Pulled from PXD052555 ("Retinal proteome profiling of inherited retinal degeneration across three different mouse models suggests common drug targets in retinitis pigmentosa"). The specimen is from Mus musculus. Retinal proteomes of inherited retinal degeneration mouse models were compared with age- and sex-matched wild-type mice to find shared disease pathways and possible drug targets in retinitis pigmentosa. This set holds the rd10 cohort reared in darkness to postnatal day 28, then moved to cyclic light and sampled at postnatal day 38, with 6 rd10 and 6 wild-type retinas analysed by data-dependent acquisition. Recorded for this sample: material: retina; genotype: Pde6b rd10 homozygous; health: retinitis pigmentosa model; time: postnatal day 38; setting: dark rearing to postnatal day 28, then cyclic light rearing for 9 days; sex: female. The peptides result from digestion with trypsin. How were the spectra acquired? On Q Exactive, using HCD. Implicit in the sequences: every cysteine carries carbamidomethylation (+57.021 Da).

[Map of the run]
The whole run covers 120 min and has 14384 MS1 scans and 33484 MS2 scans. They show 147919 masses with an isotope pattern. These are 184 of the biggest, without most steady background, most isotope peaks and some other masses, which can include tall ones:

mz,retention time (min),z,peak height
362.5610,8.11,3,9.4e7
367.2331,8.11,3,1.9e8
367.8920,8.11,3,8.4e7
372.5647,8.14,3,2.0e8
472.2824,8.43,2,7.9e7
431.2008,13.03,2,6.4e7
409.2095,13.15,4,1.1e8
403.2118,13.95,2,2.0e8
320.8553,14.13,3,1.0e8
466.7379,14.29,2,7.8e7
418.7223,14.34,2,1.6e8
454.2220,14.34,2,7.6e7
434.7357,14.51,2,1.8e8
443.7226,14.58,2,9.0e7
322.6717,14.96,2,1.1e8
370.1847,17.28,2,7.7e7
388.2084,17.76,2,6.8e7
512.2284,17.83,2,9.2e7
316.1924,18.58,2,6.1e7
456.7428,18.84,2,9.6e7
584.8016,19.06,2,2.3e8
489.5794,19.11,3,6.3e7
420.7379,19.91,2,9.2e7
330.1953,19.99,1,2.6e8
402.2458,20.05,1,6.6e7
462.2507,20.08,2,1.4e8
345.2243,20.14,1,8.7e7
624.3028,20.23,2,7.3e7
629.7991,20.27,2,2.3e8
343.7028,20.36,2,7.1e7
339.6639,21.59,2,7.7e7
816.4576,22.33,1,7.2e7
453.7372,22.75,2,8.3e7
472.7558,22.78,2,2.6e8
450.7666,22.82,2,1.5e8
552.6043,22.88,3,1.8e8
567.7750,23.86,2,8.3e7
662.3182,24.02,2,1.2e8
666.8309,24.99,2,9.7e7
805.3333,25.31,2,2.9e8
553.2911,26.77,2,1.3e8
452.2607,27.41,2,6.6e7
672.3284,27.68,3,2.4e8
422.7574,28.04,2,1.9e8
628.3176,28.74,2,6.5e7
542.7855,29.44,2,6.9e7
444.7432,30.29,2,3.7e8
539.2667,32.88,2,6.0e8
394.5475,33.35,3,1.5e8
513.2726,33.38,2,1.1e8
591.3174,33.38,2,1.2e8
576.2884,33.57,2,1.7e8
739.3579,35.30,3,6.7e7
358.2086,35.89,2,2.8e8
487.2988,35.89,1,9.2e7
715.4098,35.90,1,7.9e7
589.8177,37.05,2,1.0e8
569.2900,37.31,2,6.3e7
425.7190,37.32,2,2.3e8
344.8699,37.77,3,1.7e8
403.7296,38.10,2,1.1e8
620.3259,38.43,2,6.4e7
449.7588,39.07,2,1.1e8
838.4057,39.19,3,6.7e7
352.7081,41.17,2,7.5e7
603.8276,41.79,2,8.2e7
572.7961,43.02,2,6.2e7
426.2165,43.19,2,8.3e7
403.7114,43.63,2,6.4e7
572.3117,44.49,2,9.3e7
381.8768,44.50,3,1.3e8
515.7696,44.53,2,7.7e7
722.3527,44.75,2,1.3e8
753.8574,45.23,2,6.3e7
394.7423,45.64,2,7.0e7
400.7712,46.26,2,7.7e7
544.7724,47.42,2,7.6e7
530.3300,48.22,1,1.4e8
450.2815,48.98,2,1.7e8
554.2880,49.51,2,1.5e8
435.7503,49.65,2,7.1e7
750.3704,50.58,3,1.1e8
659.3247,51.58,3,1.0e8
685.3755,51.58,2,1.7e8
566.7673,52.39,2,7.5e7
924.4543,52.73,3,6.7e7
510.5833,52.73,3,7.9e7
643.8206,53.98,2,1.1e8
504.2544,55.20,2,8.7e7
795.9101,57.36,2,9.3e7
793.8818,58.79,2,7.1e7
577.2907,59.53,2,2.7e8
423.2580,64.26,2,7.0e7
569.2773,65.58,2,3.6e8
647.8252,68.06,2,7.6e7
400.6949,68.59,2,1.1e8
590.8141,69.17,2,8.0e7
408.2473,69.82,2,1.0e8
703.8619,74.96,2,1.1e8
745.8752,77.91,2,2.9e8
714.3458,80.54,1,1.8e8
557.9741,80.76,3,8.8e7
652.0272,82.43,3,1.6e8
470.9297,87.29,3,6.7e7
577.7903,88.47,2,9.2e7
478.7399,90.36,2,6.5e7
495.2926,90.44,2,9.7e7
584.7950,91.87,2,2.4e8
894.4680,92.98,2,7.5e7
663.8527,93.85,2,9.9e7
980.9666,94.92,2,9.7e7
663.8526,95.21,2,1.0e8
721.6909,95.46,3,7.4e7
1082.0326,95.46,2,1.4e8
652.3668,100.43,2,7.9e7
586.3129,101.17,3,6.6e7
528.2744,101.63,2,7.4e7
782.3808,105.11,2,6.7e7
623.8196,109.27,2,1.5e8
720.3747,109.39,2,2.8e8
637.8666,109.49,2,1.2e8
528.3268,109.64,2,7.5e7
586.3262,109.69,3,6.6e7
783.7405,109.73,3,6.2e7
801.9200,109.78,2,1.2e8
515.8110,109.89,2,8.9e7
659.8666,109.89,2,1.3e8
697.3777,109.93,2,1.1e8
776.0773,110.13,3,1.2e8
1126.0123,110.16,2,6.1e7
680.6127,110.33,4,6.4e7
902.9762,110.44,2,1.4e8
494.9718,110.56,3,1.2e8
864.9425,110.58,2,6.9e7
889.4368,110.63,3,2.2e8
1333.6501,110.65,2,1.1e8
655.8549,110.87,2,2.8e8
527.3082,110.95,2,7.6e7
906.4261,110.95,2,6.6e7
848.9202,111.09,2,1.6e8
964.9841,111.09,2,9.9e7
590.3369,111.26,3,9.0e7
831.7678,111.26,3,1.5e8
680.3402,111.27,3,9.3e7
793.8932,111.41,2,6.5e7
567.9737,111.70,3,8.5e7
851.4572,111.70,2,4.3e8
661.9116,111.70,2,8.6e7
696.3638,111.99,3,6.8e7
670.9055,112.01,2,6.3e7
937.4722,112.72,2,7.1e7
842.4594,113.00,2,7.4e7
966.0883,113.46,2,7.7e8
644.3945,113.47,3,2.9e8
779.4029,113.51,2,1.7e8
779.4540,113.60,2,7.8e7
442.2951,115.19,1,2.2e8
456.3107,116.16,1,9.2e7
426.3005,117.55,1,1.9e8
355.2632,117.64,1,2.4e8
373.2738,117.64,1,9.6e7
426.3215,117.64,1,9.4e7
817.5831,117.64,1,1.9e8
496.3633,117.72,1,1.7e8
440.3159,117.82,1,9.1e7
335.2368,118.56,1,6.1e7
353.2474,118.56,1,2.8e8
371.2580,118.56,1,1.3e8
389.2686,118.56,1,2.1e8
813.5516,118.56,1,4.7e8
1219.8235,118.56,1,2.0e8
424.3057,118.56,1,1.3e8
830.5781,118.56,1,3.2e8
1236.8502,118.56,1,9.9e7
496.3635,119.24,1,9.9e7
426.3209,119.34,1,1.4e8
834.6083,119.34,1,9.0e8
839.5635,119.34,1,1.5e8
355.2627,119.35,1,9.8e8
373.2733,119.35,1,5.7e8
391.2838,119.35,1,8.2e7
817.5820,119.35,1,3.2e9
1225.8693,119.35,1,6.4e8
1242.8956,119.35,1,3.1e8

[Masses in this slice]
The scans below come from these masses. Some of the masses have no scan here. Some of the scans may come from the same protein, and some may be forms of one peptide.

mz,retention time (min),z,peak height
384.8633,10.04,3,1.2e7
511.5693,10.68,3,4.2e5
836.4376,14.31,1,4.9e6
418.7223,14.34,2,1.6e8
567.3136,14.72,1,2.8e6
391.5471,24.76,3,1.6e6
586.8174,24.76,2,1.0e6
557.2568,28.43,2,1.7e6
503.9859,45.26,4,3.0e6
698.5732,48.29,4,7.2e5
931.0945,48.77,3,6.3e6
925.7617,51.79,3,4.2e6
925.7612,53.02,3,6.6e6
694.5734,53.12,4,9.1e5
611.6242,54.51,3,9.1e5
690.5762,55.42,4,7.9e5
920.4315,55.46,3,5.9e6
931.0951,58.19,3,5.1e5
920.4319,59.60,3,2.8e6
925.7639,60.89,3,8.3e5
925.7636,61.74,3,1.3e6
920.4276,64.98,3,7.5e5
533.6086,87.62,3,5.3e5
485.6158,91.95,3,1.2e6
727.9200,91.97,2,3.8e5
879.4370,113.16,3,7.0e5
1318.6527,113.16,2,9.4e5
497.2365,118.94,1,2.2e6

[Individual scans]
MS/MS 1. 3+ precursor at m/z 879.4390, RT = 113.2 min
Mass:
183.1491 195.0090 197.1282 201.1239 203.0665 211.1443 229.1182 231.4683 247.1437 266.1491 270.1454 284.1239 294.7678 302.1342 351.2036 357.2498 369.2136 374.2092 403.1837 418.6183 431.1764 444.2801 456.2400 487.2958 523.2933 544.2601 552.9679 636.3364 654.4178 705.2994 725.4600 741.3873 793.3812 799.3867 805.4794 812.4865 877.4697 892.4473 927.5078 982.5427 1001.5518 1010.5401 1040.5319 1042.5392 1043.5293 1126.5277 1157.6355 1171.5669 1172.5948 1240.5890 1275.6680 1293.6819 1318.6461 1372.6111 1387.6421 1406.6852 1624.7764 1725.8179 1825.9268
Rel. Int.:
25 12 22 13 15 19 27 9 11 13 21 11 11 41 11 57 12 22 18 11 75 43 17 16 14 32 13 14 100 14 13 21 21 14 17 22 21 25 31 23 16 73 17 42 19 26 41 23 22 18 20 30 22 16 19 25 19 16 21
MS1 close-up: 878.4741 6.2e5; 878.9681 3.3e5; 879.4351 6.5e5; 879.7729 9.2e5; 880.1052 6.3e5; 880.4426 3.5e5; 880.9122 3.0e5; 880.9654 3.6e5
Proposed sequence: SDVEIPATVTAFSFEDDSAPLSPLK, 0.99
From: Gamma-adducin (Add3, Q9QYB5)
Peak labels:
y3	357.2498
y4	444.2801
y6	654.4178
y7	725.4600
y8	812.4865
y9	927.5078
y10	1042.5392
b2	203.0665
b3	302.1342
b4	431.1764
b5	544.2601
b13	1318.6461
b3-H2O	284.1239
a4	403.1837
int PAT	270.1454
int PATV	369.2136

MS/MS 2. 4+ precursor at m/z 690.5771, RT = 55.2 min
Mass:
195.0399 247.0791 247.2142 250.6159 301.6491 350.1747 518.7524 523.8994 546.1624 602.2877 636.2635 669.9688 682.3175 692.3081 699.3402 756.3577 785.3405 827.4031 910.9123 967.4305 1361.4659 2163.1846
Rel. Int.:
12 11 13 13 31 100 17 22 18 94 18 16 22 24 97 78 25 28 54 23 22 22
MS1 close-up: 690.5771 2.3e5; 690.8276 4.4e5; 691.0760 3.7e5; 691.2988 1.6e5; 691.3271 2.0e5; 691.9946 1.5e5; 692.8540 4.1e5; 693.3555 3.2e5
Proposed sequence: unidentified

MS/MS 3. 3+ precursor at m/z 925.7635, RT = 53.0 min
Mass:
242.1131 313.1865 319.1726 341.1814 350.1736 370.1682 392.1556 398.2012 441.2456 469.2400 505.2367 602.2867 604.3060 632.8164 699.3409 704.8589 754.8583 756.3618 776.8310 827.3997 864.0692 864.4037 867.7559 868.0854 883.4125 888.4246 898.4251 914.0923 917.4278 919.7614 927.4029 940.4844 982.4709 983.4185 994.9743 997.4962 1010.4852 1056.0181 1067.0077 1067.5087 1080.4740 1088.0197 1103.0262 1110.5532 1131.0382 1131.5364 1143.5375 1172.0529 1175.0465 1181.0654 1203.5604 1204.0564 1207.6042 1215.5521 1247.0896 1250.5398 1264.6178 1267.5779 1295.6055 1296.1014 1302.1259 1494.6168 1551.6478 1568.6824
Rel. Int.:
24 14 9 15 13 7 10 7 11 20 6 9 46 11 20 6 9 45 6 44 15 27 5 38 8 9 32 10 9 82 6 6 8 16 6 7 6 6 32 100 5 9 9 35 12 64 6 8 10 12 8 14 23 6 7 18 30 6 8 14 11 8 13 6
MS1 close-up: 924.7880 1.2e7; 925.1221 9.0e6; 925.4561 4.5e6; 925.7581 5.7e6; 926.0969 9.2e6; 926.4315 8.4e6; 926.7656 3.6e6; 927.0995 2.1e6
Proposed sequence: QGPSGSSGERGPP[+15.9949]GP[+15.9949]MGPP[+15.9949]GLAGPPGESGR, 0.40; else QGPSGSSGERGPP[+15.9949]GPM[+15.9949]GPP[+15.9949]GLAGPPGESGR, 0.30
From: Collagen alpha-1(I) chain (Col1a1, P11087), if the peptide is right
Peak labels (top candidate):
y3	319.1726
y5	505.2367
y6	602.2867
y7	699.3409
y7(2+)	350.1736
y8	756.3618
y9	827.3997
y10	940.4844
y11	997.4962
y12	1110.5532
y13	1207.6042
y13(2+)	604.3060
y14	1264.6178
y14(2+)	632.8164
y16(2+)	754.8583
y19(2+)	888.4246
y21(2+)	994.9743
y23(2+)	1088.0197
y24(2+)	1131.5364
y25(2+)	1175.0465
y26(2+)	1203.5604
y27(2+)	1247.0896
y28(2+)	1295.6055
y28(3+)	864.0692
b4	370.1682
b14	1267.5779
b17	1568.6824
b11-NH3	983.4185
b12-NH3	1080.4740
b14-NH3	1250.5398
b16-NH3	1494.6168
b17-NH3	1551.6478
precursor-H2O(3+)	919.7614
int GPS	242.1131
y28(3+) M+1	864.4037
y26(2+) M+1	1204.0564
y28(2+) M+1	1296.1014

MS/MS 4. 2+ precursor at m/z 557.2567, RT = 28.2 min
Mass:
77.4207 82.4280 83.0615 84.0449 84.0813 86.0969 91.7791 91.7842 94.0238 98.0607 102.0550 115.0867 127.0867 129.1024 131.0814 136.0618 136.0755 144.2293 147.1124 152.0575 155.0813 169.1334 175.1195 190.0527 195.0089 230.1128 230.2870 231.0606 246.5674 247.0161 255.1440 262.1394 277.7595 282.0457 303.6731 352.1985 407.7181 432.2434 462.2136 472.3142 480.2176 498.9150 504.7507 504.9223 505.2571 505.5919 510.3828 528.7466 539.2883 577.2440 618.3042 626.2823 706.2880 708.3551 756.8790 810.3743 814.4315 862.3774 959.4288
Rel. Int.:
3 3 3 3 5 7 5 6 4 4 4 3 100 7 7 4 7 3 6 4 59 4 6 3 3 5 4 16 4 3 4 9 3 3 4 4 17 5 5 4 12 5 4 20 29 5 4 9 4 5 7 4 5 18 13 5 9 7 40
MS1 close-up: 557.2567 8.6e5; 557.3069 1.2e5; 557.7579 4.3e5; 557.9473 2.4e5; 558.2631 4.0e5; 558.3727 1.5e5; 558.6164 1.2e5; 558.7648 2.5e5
Proposed sequence: GPPGVEDAEDK, 0.99
From: Collectrin (Cltrn, Q9ESG4)
Peak labels:
y1	147.1124
y2	262.1394
y4	462.2136
y5	577.2440
y6	706.2880
y8	862.3774
y9	959.4288
y9(2+)	480.2176
y10(2+)	528.7466
b2	155.0813
y1-H2O	129.1024
a2	127.0867
immonium E-H2O	84.0449
immonium K-NH3	84.0813
immonium E	102.0550

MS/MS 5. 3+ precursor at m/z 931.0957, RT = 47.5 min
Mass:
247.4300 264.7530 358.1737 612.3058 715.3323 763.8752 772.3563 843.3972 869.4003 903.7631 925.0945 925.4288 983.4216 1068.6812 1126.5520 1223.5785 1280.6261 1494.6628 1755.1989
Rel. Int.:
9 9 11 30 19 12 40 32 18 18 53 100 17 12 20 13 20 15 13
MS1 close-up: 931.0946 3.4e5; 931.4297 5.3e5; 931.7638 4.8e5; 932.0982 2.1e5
Proposed sequence: QGPSGSSGERGPP[+15.9949]GPM[+15.9949]GPP[+15.9949]GLAGPP[+15.9949]GESGR, 0.10; else QGPSGSSGERGPP[+15.9949]GP[+15.9949]MGPP[+15.9949]GLAGPP[+15.9949]GESGR, 0.10; else QGPSGSSGERGP[+15.9949]P[+15.9949]GPMGPP[+15.9949]GLAGPP[+15.9949]GESGR, 0.10
From: Collagen alpha-1(I) chain (Col1a1, P11087), if the peptide is right
Peak labels (top candidate):
y7	715.3323
y7(2+)	358.1737
y8	772.3563
y9	843.3972
y12	1126.5520
y13(2+)	612.3058
y14	1280.6261
y28(3+)	869.4003
b11-NH3	983.4216
precursor-H2O(3+)	925.0945
precursor-NH3(3+)	925.4288

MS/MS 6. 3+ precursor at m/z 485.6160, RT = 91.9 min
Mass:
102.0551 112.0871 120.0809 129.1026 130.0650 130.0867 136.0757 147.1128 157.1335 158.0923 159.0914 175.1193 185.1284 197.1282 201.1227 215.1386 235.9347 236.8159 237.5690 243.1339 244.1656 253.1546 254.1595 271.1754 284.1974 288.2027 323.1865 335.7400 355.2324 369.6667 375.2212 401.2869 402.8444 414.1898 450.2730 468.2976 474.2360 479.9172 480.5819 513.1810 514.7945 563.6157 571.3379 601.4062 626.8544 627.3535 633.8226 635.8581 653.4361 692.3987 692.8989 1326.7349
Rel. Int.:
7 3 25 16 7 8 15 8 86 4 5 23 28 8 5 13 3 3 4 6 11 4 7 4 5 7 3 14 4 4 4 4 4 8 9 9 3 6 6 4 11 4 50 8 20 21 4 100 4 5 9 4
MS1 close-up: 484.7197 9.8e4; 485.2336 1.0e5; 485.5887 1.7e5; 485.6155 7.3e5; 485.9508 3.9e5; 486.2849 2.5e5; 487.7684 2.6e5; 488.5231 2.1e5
Proposed sequence: ALELENDRLLLR, 0.99
From: Lamin-B2 (Lmnb2, P21619)
Peak labels:
y1	175.1193
y2	288.2027
y3	401.2869
y5(2+)	335.7400
y7(2+)	450.2730
y8(2+)	514.7945
y9(2+)	571.3379
y10(2+)	635.8581
y11(2+)	692.3987
b2	185.1284
y1-NH3	158.0923
y2-NH3	271.1754
y10-H2O(2+)	626.8544
a2	157.1335
int LE-CO	215.1386
int LE	243.1339
immonium E	102.0551
immonium R-NH3	112.0871
y10-H2O(2+) M+1	627.3535

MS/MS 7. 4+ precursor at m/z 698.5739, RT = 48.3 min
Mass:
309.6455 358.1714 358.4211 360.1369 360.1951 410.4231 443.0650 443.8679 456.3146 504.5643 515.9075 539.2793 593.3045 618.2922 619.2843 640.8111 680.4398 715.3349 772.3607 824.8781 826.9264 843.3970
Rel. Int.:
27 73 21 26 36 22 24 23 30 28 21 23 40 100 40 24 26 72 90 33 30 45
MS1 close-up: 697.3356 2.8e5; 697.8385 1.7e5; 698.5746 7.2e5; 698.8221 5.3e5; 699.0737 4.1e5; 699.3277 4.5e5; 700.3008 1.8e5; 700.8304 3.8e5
Proposed sequence: QGPSGSSGERGPP[+15.9949]GPM[+15.9949]GPP[+15.9949]GLAGPP[+15.9949]GESGR, 0.10; else QGPSGSSGERGPP[+15.9949]GP[+15.9949]MGPP[+15.9949]GLAGPP[+15.9949]GESGR, 0.05; else QGPSGSSGERGP[+15.9949]P[+15.9949]GPMGPP[+15.9949]GLAGPP[+15.9949]GESGR, 0.05; else QGP[+15.9949]SGSSGERGPP[+15.9949]GPMGPP[+15.9949]GLAGPP[+15.9949]GESGR, 0.05
From: Collagen alpha-1(I) chain (Col1a1, P11087), if the peptide is right
Peak labels (top candidate):
y6	618.2922
y6(2+)	309.6455
y7	715.3349
y7(2+)	358.1714
y8	772.3607
y9	843.3970
y14(2+)	640.8111

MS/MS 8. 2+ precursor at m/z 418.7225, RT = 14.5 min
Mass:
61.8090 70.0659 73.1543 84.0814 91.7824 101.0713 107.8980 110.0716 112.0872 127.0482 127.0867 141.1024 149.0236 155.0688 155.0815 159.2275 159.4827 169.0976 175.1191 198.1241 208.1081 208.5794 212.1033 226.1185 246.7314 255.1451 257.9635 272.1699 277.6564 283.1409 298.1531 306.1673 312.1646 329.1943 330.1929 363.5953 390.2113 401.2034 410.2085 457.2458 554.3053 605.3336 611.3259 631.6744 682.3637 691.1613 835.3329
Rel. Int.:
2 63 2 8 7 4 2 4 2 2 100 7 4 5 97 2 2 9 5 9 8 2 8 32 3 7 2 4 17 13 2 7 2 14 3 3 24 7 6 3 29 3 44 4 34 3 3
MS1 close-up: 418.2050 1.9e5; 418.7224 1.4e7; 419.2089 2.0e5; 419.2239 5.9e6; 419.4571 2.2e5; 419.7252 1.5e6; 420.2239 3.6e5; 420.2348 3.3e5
Proposed sequence: GPAGPQGPR, 0.99
From: Collagen alpha-1(I) chain (Col1a1, P11087)
Peak labels:
y1	175.1191
y2	272.1699
y3	329.1943
y5	554.3053
y5(2+)	277.6564
y6	611.3259
y6(2+)	306.1673
y7	682.3637
y8(2+)	390.2113
b2	155.0815
b3	226.1185
b4	283.1409
y2-NH3	255.1451
y3-NH3	312.1646
b3-H2O	208.1081
a2	127.0867
a3	198.1241
precursor-NH3(2+)	410.2085
int PA-CO	141.1024
int PA	169.0976
immonium P	70.0659
immonium Q	101.0713
immonium R-NH3	112.0872

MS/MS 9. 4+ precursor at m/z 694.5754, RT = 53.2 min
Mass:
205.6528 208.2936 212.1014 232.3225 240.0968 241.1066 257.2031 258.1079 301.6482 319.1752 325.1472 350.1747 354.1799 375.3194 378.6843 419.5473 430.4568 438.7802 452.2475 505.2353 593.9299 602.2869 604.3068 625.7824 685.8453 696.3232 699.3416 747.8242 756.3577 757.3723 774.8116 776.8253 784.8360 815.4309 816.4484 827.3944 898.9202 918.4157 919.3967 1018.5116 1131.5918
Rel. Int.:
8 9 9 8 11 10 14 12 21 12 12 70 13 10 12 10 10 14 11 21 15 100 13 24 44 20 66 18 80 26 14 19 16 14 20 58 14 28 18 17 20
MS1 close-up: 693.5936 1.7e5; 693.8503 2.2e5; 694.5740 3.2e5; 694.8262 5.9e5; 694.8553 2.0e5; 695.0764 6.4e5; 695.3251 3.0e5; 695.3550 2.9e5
Proposed sequence: QGPSGSSGERGPP[+15.9949]GPM[+15.9949]GPP[+15.9949]GLAGPPGESGR, 0.15; else QGPSGSSGERGPP[+15.9949]GP[+15.9949]MGPP[+15.9949]GLAGPPGESGR, 0.05; else QGPSGSSGERGP[+15.9949]P[+15.9949]GPMGPP[+15.9949]GLAGPPGESGR, 0.05; else QGP[+15.9949]SGSSGERGPP[+15.9949]GPMGPP[+15.9949]GLAGPPGESGR, 0.05
From: Collagen alpha-1(I) chain (Col1a1, P11087), if the peptide is right
Peak labels (top candidate):
y3	319.1752
y5	505.2353
y6	602.2869
y6(2+)	301.6482
y7	699.3416
y7(2+)	350.1747
y8	756.3577
y8(2+)	378.6843
y9	827.3944
y13(2+)	604.3068
b17(2+)	784.8360
b16-NH3(2+)	747.8242
int PP[+15.9949]GLA	452.2475

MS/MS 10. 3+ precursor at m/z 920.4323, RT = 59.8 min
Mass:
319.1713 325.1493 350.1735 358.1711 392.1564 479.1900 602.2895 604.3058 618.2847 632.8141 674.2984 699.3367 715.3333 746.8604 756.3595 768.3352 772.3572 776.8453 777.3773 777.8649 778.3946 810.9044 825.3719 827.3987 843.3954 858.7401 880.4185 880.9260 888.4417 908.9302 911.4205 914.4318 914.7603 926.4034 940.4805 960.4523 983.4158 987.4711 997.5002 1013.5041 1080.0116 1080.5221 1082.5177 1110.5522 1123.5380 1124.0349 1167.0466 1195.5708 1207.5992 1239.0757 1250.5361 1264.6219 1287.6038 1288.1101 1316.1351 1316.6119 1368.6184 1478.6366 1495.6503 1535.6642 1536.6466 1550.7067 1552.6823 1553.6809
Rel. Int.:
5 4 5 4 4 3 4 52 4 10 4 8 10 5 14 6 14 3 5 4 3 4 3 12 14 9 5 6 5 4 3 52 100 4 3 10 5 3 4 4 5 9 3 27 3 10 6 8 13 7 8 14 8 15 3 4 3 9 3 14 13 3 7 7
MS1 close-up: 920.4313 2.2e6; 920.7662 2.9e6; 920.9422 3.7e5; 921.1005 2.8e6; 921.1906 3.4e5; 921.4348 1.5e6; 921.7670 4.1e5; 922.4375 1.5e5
Proposed sequence: QGPSGSSGERGPP[+15.9949]GPMGPP[+15.9949]GLAGPPGESGR, 0.65; else QGPSGSSGERGPP[+15.9949]GPMGPPGLAGPP[+15.9949]GESGR, 0.05
From: Collagen alpha-1(I) chain (Col1a1, P11087), if the peptide is right
Peak labels (top candidate):
y3	319.1713
y6	602.2895
y7	699.3367
y7(2+)	350.1735
y8	756.3595
y9	827.3987
y10	940.4805
y11	997.5002
y12	1110.5522
y13	1207.5992
y13(2+)	604.3058
y14	1264.6219
y14(2+)	632.8141
y16(2+)	746.8604
y19(2+)	880.4185
y20(2+)	908.9302
y23(2+)	1080.0116
y24(2+)	1123.5380
y25(2+)	1167.0466
y26(2+)	1195.5708
y27(2+)	1239.0757
y28(2+)	1287.6038
y28(3+)	858.7401
b16	1495.6503
b17	1552.6823
b17(2+)	776.8453
b18(2+)	825.3719
b10-NH3	926.4034
b11-NH3	983.4158
b14-NH3	1250.5361
b15-NH3(2+)	674.2984
b16-NH3	1478.6366
b17-NH3	1535.6642
b17-NH3(2+)	768.3352
precursor-H2O(3+)	914.4318
precursor-NH3(3+)	914.7603
int GPP[+15.9949]G	325.1493
y19(2+) M+1	880.9260
y23(2+) M+1	1080.5221
y28(2+) M+1	1288.1101
b17 M+1	1553.6809

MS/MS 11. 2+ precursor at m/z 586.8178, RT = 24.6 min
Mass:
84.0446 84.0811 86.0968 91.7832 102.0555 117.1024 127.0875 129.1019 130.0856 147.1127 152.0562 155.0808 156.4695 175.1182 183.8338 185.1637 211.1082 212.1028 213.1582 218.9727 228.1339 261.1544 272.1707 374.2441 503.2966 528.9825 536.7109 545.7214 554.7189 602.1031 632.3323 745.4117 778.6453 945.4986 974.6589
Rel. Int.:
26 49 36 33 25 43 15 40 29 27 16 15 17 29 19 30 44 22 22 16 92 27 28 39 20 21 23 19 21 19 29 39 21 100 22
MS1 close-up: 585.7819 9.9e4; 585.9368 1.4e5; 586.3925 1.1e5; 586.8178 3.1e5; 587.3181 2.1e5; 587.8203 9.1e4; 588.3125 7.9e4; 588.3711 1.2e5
Proposed sequence: VQAELEEARK, 0.99
From: Lamin-B2 (Lmnb2, P21619)
Peak labels:
y1	147.1127
y3	374.2441
y4	503.2966
y5	632.3323
y6	745.4117
y8	945.4986
b2	228.1339
y1-H2O	129.1019
y1-NH3	130.0856
b2-NH3	211.1082
immonium E-H2O	84.0446
immonium K-NH3	84.0811
immonium L/I	86.0968
immonium E	102.0555

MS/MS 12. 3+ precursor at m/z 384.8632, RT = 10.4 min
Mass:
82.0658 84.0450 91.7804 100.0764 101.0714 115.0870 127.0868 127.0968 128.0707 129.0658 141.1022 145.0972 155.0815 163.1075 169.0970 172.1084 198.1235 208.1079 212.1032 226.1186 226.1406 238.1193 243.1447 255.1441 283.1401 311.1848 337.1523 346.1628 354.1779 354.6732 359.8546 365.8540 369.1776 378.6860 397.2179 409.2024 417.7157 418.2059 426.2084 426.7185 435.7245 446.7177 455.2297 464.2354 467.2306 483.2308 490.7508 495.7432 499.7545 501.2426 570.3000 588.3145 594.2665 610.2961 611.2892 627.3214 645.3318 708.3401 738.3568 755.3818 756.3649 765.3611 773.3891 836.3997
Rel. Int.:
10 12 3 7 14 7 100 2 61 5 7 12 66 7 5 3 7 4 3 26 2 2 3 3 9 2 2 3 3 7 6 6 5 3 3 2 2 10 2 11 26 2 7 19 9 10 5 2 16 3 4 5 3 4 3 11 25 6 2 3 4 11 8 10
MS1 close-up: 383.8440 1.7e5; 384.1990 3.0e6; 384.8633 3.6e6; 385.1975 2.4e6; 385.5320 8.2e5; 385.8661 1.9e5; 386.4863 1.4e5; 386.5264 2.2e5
Proposed sequence: no confident match

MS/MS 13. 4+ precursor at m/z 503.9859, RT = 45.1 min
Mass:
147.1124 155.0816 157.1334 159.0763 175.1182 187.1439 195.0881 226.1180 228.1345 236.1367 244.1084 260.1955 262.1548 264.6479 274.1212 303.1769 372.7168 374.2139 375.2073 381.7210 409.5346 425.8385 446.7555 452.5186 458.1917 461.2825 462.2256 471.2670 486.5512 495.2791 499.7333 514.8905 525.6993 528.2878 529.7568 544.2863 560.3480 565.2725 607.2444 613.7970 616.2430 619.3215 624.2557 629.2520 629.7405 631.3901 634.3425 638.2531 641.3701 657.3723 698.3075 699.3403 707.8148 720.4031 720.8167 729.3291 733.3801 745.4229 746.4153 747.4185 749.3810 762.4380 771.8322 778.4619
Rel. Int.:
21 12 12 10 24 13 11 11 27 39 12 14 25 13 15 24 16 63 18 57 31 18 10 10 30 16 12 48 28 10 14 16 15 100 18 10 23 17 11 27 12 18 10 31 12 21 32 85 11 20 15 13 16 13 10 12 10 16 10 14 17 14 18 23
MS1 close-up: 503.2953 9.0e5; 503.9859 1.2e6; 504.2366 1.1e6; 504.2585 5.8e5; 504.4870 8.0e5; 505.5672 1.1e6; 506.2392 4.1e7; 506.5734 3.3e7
Proposed sequence: unknown

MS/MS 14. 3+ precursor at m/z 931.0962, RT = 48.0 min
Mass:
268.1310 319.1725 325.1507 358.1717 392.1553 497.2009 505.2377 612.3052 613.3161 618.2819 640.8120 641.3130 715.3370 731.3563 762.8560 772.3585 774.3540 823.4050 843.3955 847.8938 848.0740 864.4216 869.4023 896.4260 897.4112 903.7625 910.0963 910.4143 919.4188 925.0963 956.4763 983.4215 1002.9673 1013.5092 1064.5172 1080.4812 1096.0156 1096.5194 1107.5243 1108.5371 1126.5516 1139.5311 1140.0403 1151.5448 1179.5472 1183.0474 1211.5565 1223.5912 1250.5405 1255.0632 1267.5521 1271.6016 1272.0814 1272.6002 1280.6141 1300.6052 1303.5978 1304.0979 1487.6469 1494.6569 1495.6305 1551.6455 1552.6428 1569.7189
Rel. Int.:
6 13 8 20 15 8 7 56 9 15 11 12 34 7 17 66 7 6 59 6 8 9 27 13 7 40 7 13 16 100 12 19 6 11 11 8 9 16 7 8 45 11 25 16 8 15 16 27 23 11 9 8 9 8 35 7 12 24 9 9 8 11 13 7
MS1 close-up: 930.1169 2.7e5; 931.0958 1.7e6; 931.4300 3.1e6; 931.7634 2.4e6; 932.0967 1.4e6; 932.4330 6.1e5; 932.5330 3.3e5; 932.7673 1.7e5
Proposed sequence: QGPSGSSGERGPP[+15.9949]GP[+15.9949]MGPP[+15.9949]GLAGPP[+15.9949]GESGR, 0.40; else QGPSGSSGERGPP[+15.9949]GPM[+15.9949]GPP[+15.9949]GLAGPP[+15.9949]GESGR, 0.35
From: Collagen alpha-1(I) chain (Col1a1, P11087), if the peptide is right
Peak labels (top candidate):
y3	319.1725
y5	505.2377
y6	618.2819
y7	715.3370
y7(2+)	358.1717
y8	772.3585
y9	843.3955
y10	956.4763
y11	1013.5092
y12	1126.5516
y13	1223.5912
y13(2+)	612.3052
y14	1280.6141
y14(2+)	640.8120
y16(2+)	762.8560
y18(2+)	847.8938
y19(2+)	896.4260
y21(2+)	1002.9673
y23(2+)	1096.0156
y24(2+)	1139.5311
y25(2+)	1183.0474
y26(2+)	1211.5565
y27(2+)	1255.0632
y28(2+)	1303.5978
y28(3+)	869.4023
b14	1267.5521
y12-H2O	1108.5371
b6-NH3	497.2009
b11-NH3	983.4215
b12-NH3	1080.4812
b14-NH3	1250.5405
b17-NH3	1551.6455
precursor-H2O(3+)	925.0963
int GPP[+15.9949]	268.1310
int GPP[+15.9949]G	325.1507
y14(2+) M+1	641.3130
y23(2+) M+1	1096.5194
y24(2+) M+1	1140.0403
y28(2+) M+1	1304.0979
b17-NH3 M+1	1552.6428

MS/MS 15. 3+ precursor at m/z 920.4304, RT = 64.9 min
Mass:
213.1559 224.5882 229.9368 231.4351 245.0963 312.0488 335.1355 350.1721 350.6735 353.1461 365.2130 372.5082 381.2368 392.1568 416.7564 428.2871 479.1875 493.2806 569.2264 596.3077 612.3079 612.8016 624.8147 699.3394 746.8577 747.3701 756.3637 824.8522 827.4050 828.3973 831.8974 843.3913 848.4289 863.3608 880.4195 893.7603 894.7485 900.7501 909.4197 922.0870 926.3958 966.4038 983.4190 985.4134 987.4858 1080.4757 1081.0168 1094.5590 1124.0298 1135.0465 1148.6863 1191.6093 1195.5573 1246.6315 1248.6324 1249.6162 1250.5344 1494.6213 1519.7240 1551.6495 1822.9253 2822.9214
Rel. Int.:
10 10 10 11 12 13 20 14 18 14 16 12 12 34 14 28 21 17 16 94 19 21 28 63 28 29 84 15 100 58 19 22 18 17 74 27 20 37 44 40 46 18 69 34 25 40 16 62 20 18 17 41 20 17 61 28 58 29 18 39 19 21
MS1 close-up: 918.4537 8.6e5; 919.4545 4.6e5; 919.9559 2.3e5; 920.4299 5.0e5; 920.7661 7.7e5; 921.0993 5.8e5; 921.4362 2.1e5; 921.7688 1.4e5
Proposed sequence: QGPSGSSGERGPP[+15.9949]GP[+15.9949]MGPPGLAGPPGESGR, 0.20; else QGPSGSSGERGPP[+15.9949]GPM[+15.9949]GPPGLAGPPGESGR, 0.20
From: Collagen alpha-1(I) chain (Col1a1, P11087), if the peptide is right
Peak labels (top candidate):
y7	699.3394
y7(2+)	350.1721
y8	756.3637
y9	827.4050
y12	1094.5590
y13	1191.6093
y13(2+)	596.3077
y14	1248.6324
y14(2+)	624.8147
y16(2+)	746.8577
y18(2+)	831.8974
y19(2+)	880.4195
y26(2+)	1195.5573
b4-NH3	353.1461
b10-NH3	926.3958
b11-NH3	983.4190
b12-NH3	1080.4757
b14-NH3	1250.5344
b16-NH3	1494.6213
b17-NH3	1551.6495
b18-NH3(2+)	824.8522
int P[+15.9949]M	245.0963

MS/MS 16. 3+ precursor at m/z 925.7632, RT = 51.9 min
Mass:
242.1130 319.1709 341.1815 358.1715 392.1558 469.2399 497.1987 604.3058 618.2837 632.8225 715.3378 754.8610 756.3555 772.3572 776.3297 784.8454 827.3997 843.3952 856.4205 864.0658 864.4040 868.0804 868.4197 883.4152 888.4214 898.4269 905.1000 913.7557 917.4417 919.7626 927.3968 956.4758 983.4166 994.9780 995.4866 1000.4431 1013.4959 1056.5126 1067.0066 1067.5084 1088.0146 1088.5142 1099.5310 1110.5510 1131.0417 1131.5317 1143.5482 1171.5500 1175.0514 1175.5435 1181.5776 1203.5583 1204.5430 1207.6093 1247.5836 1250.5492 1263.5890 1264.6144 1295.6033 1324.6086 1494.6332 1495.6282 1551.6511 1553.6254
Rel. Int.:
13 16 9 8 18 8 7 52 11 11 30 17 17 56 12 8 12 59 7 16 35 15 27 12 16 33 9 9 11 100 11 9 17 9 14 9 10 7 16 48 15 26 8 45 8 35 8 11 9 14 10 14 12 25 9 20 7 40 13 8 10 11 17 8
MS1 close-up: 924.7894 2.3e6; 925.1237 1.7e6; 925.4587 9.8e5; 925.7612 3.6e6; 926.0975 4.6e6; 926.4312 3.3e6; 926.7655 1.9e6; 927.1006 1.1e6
Proposed sequence: QGPSGSSGERGPP[+15.9949]GP[+15.9949]MGPPGLAGPP[+15.9949]GESGR, 0.35; else QGPSGSSGERGPP[+15.9949]GPM[+15.9949]GPPGLAGPP[+15.9949]GESGR, 0.30
From: Collagen alpha-1(I) chain (Col1a1, P11087), if the peptide is right
Peak labels (top candidate):
y3	319.1709
y6	618.2837
y7	715.3378
y7(2+)	358.1715
y8	772.3572
y9	843.3952
y10	956.4758
y11	1013.4959
y12	1110.5510
y13	1207.6093
y13(2+)	604.3058
y14(2+)	632.8225
y16(2+)	754.8610
y19(2+)	888.4214
y21(2+)	994.9780
y23(2+)	1088.0146
y24(2+)	1131.5317
y25(2+)	1175.0514
y26(2+)	1203.5583
y28(2+)	1295.6033
y28(3+)	864.0658
b11	1000.4431
b17(2+)	784.8454
y11-H2O	995.4866
b6-NH3	497.1987
b11-NH3	983.4166
b14-NH3	1250.5492
b16-NH3	1494.6332
b17-NH3	1551.6511
b17-NH3(2+)	776.3297
precursor-H2O(3+)	919.7626
int GPS	242.1130
y28(3+) M+1	864.4040
y23(2+) M+1	1088.5142
y25(2+) M+1	1175.5435
b16-NH3 M+1	1495.6282

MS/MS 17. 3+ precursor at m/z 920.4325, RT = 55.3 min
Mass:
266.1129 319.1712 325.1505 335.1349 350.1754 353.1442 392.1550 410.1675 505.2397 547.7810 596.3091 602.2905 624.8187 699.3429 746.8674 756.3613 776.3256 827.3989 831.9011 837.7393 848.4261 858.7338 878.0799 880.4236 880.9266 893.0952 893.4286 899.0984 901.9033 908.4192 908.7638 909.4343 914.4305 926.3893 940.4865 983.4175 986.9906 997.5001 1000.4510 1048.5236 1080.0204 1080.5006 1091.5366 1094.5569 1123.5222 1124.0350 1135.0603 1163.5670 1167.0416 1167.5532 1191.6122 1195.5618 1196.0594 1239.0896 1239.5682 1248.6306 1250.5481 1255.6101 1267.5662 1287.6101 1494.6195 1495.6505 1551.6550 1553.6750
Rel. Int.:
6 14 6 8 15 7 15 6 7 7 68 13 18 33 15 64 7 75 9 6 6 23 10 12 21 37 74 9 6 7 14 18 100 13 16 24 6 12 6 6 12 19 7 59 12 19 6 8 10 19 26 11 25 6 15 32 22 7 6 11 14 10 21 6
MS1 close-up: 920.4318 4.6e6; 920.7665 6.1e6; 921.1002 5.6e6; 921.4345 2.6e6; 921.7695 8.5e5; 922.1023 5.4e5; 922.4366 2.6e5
Proposed sequence: QGPSGSSGERGPP[+15.9949]GP[+15.9949]MGPPGLAGPPGESGR, 0.40; else QGPSGSSGERGPP[+15.9949]GPM[+15.9949]GPPGLAGPPGESGR, 0.35
From: Collagen alpha-1(I) chain (Col1a1, P11087), if the peptide is right
Peak labels (top candidate):
y3	319.1712
y5	505.2397
y6	602.2905
y7	699.3429
y7(2+)	350.1754
y8	756.3613
y9	827.3989
y10	940.4865
y11	997.5001
y12	1094.5569
y12(2+)	547.7810
y13	1191.6122
y13(2+)	596.3091
y14	1248.6306
y14(2+)	624.8187
y16(2+)	746.8674
y18(2+)	831.9011
y19(2+)	880.4236
y21(2+)	986.9906
y23(2+)	1080.0204
y24(2+)	1123.5222
y25(2+)	1167.0416
y26(2+)	1195.5618
y27(2+)	1239.0896
y28(2+)	1287.6101
y28(3+)	858.7338
b11	1000.4510
b14	1267.5662
b3-NH3	266.1129
b4-NH3	353.1442
b5-NH3	410.1675
b10-NH3	926.3893
b11-NH3	983.4175
b14-NH3	1250.5481
b16-NH3	1494.6195
b17-NH3	1551.6550
b17-NH3(2+)	776.3256
b20-NH3(2+)	901.9033
a14	1239.5682
precursor-H2O(3+)	914.4305
int GPP[+15.9949]G	325.1505
y19(2+) M+1	880.9266
y25(2+) M+1	1167.5532
y26(2+) M+1	1196.0594

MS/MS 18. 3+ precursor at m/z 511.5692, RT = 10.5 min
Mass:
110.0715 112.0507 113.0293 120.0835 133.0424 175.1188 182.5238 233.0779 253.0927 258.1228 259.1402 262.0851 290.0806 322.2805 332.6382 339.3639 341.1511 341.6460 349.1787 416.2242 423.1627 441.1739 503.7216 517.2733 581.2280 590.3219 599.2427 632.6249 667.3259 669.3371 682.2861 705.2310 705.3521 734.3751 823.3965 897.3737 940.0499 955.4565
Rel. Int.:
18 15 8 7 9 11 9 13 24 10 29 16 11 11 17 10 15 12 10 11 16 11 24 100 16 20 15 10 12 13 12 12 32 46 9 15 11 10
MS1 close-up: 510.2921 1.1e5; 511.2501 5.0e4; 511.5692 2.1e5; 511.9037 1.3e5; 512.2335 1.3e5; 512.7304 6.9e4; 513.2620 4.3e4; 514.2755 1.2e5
Proposed sequence: HDTSASTQSTPASSR, 0.99
From: Spectrin beta chain, non-erythrocytic 1 (Sptbn1, Q62261)
Peak labels:
y1	175.1188
y3	349.1787
y5	517.2733
y5(2+)	259.1402
y7	705.3521
b2	253.0927
b4	441.1739
b6	599.2427
b4-H2O	423.1627
b6-H2O	581.2280
b7-H2O(2+)	341.6460
b9-H2O	897.3737
immonium H	110.0715

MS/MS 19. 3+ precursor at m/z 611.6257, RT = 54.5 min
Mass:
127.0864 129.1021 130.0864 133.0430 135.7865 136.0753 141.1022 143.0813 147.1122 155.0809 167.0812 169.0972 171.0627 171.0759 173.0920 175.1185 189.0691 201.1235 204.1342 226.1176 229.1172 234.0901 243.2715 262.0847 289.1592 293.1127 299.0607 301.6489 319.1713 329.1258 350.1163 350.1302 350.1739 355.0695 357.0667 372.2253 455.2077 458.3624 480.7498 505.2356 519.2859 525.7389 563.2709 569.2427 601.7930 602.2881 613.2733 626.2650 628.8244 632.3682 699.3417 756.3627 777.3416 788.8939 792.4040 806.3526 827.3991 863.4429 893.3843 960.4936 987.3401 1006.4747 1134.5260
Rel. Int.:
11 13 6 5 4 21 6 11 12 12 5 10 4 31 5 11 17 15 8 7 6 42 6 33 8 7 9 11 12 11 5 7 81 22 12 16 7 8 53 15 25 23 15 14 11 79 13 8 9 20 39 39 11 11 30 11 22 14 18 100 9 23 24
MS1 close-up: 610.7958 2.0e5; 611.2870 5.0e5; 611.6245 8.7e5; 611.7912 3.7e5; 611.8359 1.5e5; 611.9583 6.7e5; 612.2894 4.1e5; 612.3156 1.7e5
Proposed sequence: GPP[+15.9949]GPM[+15.9949]GPP[+15.9949]GLAGPPGESGR, 0.30; else GP[+15.9949]P[+15.9949]GPMGPP[+15.9949]GLAGPPGESGR, 0.15; else GPP[+15.9949]GP[+15.9949]MGPP[+15.9949]GLAGPPGESGR, 0.15
From: Collagen alpha-1(I) chain (Col1a1, P11087), if the peptide is right
Peak labels (top candidate):
y1	175.1185
y3	319.1713
y5	505.2356
y6	602.2881
y6(2+)	301.6489
y7	699.3417
y7(2+)	350.1739
y8	756.3627
y9	827.3991
b2	155.0809
b6	569.2427
b7	626.2650
b10	893.3843
b11	1006.4747
b13	1134.5260
a2	127.0864
int AGP	226.1176

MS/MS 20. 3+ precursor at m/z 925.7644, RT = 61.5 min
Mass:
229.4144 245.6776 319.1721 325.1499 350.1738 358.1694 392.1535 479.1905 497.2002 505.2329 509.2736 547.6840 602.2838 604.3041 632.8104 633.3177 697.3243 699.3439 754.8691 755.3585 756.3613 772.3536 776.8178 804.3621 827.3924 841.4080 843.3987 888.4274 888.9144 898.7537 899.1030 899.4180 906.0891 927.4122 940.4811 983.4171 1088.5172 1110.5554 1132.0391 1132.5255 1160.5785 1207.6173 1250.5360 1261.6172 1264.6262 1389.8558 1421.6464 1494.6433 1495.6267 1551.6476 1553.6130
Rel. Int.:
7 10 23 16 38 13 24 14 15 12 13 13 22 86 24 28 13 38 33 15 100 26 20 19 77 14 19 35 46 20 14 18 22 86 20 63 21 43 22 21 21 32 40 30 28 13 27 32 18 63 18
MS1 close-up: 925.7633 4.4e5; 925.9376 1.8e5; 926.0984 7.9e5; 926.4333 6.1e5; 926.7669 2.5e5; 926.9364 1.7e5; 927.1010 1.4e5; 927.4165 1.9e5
Proposed sequence: QGPSGSSGERGPP[+15.9949]GPM[+15.9949]GPP[+15.9949]GLAGPPGESGR, 0.20; else QGPSGSSGERGPP[+15.9949]GP[+15.9949]MGPP[+15.9949]GLAGPPGESGR, 0.15
From: Collagen alpha-1(I) chain (Col1a1, P11087), if the peptide is right
Peak labels (top candidate):
y3	319.1721
y5	505.2329
y6	602.2838
y7	699.3439
y7(2+)	350.1738
y8	756.3613
y9	827.3924
y10	940.4811
y12	1110.5554
y13	1207.6173
y13(2+)	604.3041
y14	1264.6262
y14(2+)	632.8104
y16(2+)	754.8691
y19(2+)	888.4274
y15-H2O(2+)	697.3243
b6-NH3	497.2002
b11-NH3	983.4171
b14-NH3	1250.5360
b16-NH3	1494.6433
b17-NH3	1551.6476
int GPP[+15.9949]G	325.1499
int PP[+15.9949]GLAG	509.2736
y14(2+) M+1	633.3177

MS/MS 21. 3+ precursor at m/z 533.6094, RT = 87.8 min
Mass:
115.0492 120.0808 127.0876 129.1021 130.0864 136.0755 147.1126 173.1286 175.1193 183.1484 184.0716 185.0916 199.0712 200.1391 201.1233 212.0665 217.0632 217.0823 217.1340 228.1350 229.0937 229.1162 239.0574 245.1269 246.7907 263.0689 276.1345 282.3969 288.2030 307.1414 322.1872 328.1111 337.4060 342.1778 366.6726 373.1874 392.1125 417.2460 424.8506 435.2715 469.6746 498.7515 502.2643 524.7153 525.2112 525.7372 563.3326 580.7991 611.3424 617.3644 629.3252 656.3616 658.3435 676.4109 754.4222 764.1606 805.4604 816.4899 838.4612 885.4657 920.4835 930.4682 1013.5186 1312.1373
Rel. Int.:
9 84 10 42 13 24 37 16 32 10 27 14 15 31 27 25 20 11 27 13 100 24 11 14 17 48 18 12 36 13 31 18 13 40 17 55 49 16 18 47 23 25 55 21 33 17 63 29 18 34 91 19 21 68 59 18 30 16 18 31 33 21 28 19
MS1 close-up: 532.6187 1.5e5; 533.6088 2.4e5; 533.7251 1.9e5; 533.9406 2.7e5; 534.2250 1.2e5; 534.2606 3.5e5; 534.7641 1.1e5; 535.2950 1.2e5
Proposed sequence: NNIPFQMHTVELR, 0.99
From: Glutathione S-transferase theta-1 (Gstt1, Q64471)
Peak labels:
y1	175.1193
y2	288.2030
y3	417.2460
y5	617.3644
y6	754.4222
y7	885.4657
y8	1013.5186
y9(2+)	580.7991
y10(2+)	629.3252
b2	229.0937
b3	342.1778
y8-NH3(2+)	498.7515
b2-NH3	212.0665
int PFQ	373.1874
immonium F	120.0808
Apparently also in the isolation window: M[+15.9949]DELQLFR/2 at m/z 534.26, with b2 263.0689, y2 322.1872, b3 392.1125, y3 435.2715, y4 563.3326, y5 676.4109, y6 805.4604, y7 920.4835

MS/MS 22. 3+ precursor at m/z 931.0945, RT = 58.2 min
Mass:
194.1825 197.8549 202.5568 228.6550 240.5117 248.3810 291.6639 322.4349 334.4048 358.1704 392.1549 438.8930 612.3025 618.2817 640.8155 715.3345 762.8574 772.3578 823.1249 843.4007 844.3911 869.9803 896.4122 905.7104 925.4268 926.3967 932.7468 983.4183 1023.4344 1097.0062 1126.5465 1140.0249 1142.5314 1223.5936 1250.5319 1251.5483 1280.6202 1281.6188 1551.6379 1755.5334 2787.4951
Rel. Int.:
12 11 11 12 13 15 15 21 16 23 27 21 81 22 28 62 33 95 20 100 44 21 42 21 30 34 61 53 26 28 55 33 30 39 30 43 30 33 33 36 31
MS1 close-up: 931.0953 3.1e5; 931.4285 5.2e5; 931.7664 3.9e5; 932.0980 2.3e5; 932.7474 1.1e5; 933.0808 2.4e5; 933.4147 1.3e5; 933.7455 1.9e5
Proposed sequence: QGPSGSSGERGPP[+15.9949]GP[+15.9949]MGPP[+15.9949]GLAGPP[+15.9949]GESGR, 0.20; else QGPSGSSGERGPP[+15.9949]GPM[+15.9949]GPP[+15.9949]GLAGPP[+15.9949]GESGR, 0.15
From: Collagen alpha-1(I) chain (Col1a1, P11087), if the peptide is right
Peak labels (top candidate):
y6	618.2817
y7	715.3345
y7(2+)	358.1704
y8	772.3578
y9	843.4007
y12	1126.5465
y13	1223.5936
y13(2+)	612.3025
y14	1280.6202
y14(2+)	640.8155
y16(2+)	762.8574
y19(2+)	896.4122
b10-NH3	926.3967
b11-NH3	983.4183
b14-NH3	1250.5319
b17-NH3	1551.6379
precursor-NH3(3+)	925.4268
y14 M+1	1281.6188

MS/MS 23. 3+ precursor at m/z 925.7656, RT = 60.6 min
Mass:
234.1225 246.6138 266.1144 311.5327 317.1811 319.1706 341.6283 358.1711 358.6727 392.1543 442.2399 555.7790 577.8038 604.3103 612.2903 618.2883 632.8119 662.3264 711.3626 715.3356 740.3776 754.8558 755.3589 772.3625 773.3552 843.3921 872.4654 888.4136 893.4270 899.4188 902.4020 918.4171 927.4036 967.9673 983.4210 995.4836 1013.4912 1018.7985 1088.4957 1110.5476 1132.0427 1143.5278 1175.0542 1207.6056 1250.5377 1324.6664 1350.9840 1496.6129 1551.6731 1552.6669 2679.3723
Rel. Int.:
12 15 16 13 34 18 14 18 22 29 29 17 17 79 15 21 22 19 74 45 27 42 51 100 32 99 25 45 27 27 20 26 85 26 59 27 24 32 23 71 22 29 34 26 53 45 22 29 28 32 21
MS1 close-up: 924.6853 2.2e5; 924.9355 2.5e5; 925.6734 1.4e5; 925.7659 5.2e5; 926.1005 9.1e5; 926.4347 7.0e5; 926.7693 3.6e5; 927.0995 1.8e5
Proposed sequence: QGPSGSSGERGPP[+15.9949]GPM[+15.9949]GPPGLAGPP[+15.9949]GESGR, 0.20; else QGPSGSSGERGPP[+15.9949]GP[+15.9949]MGPPGLAGPP[+15.9949]GESGR, 0.15
From: Collagen alpha-1(I) chain (Col1a1, P11087), if the peptide is right
Peak labels (top candidate):
y3	319.1706
y6	618.2883
y7	715.3356
y7(2+)	358.1711
y8	772.3625
y9	843.3921
y11	1013.4912
y12	1110.5476
y12(2+)	555.7790
y13	1207.6056
y13(2+)	604.3103
y14(2+)	632.8119
y16(2+)	754.8558
y19(2+)	888.4136
y25(2+)	1175.0542
y11-H2O	995.4836
b3-NH3	266.1144
b11-NH3	983.4210
b14-NH3	1250.5377
b17-NH3	1551.6731
y16(2+) M+1	755.3589
b17-NH3 M+1	1552.6669

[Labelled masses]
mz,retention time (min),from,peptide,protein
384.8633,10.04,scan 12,unknown,-
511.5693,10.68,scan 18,HDTSASTQSTPASSR,Sptbn1
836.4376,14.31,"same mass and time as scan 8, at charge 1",GPAGPQGPR,Col1a1
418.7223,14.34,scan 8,GPAGPQGPR,Col1a1
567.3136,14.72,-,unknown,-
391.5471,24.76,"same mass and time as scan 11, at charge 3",VQAELEEARK,Lmnb2
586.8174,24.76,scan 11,VQAELEEARK,Lmnb2
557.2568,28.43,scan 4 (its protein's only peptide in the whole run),GPPGVEDAEDK,Cltrn (rests on one peptide)
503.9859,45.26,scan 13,unknown,-
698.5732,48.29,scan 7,QGPSGSSGERGPP[+15.9949]GPM[+15.9949]GPP[+15.9949]GLAGPP[+15.9949]GESGR (only a guess),"Col1a1, if the peptide is right"
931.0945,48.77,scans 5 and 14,QGPSGSSGERGPP[+15.9949]GP[+15.9949]MGPP[+15.9949]GLAGPP[+15.9949]GESGR (only a guess),"Col1a1, if the peptide is right"
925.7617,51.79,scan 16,QGPSGSSGERGPP[+15.9949]GP[+15.9949]MGPPGLAGPP[+15.9949]GESGR (only a guess),"Col1a1, if the peptide is right"
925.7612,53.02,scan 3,QGPSGSSGERGPP[+15.9949]GP[+15.9949]MGPP[+15.9949]GLAGPPGESGR (only a guess),"Col1a1, if the peptide is right"
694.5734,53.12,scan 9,QGPSGSSGERGPP[+15.9949]GPM[+15.9949]GPP[+15.9949]GLAGPPGESGR (only a guess),"Col1a1, if the peptide is right"
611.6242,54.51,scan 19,GPP[+15.9949]GPM[+15.9949]GPP[+15.9949]GLAGPPGESGR (only a guess),"Col1a1, if the peptide is right"
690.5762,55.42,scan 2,unknown,-
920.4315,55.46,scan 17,QGPSGSSGERGPP[+15.9949]GP[+15.9949]MGPPGLAGPPGESGR (only a guess),"Col1a1, if the peptide is right"
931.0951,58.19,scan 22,QGPSGSSGERGPP[+15.9949]GP[+15.9949]MGPP[+15.9949]GLAGPP[+15.9949]GESGR (only a guess),"Col1a1, if the peptide is right"
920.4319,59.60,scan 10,QGPSGSSGERGPP[+15.9949]GPMGPP[+15.9949]GLAGPPGESGR (uncertain),"Col1a1, if the peptide is right"
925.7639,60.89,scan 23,QGPSGSSGERGPP[+15.9949]GPM[+15.9949]GPPGLAGPP[+15.9949]GESGR (only a guess),"Col1a1, if the peptide is right"
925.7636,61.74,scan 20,QGPSGSSGERGPP[+15.9949]GPM[+15.9949]GPP[+15.9949]GLAGPPGESGR (only a guess),"Col1a1, if the peptide is right"
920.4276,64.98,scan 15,QGPSGSSGERGPP[+15.9949]GP[+15.9949]MGPPGLAGPPGESGR (only a guess),"Col1a1, if the peptide is right"
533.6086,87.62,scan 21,NNIPFQMHTVELR,Gstt1
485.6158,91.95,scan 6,ALELENDRLLLR,Lmnb2
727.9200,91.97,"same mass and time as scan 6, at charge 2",ALELENDRLLLR,Lmnb2
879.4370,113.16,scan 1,SDVEIPATVTAFSFEDDSAPLSPLK,Add3
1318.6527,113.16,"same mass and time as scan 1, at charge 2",SDVEIPATVTAFSFEDDSAPLSPLK,Add3
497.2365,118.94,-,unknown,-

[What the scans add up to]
- Scans 6 and 11: 2 peptides of Lamin-B2 (Lmnb2, P21619). These scans cover residues 44-55 and 102-111 of its 596 residues.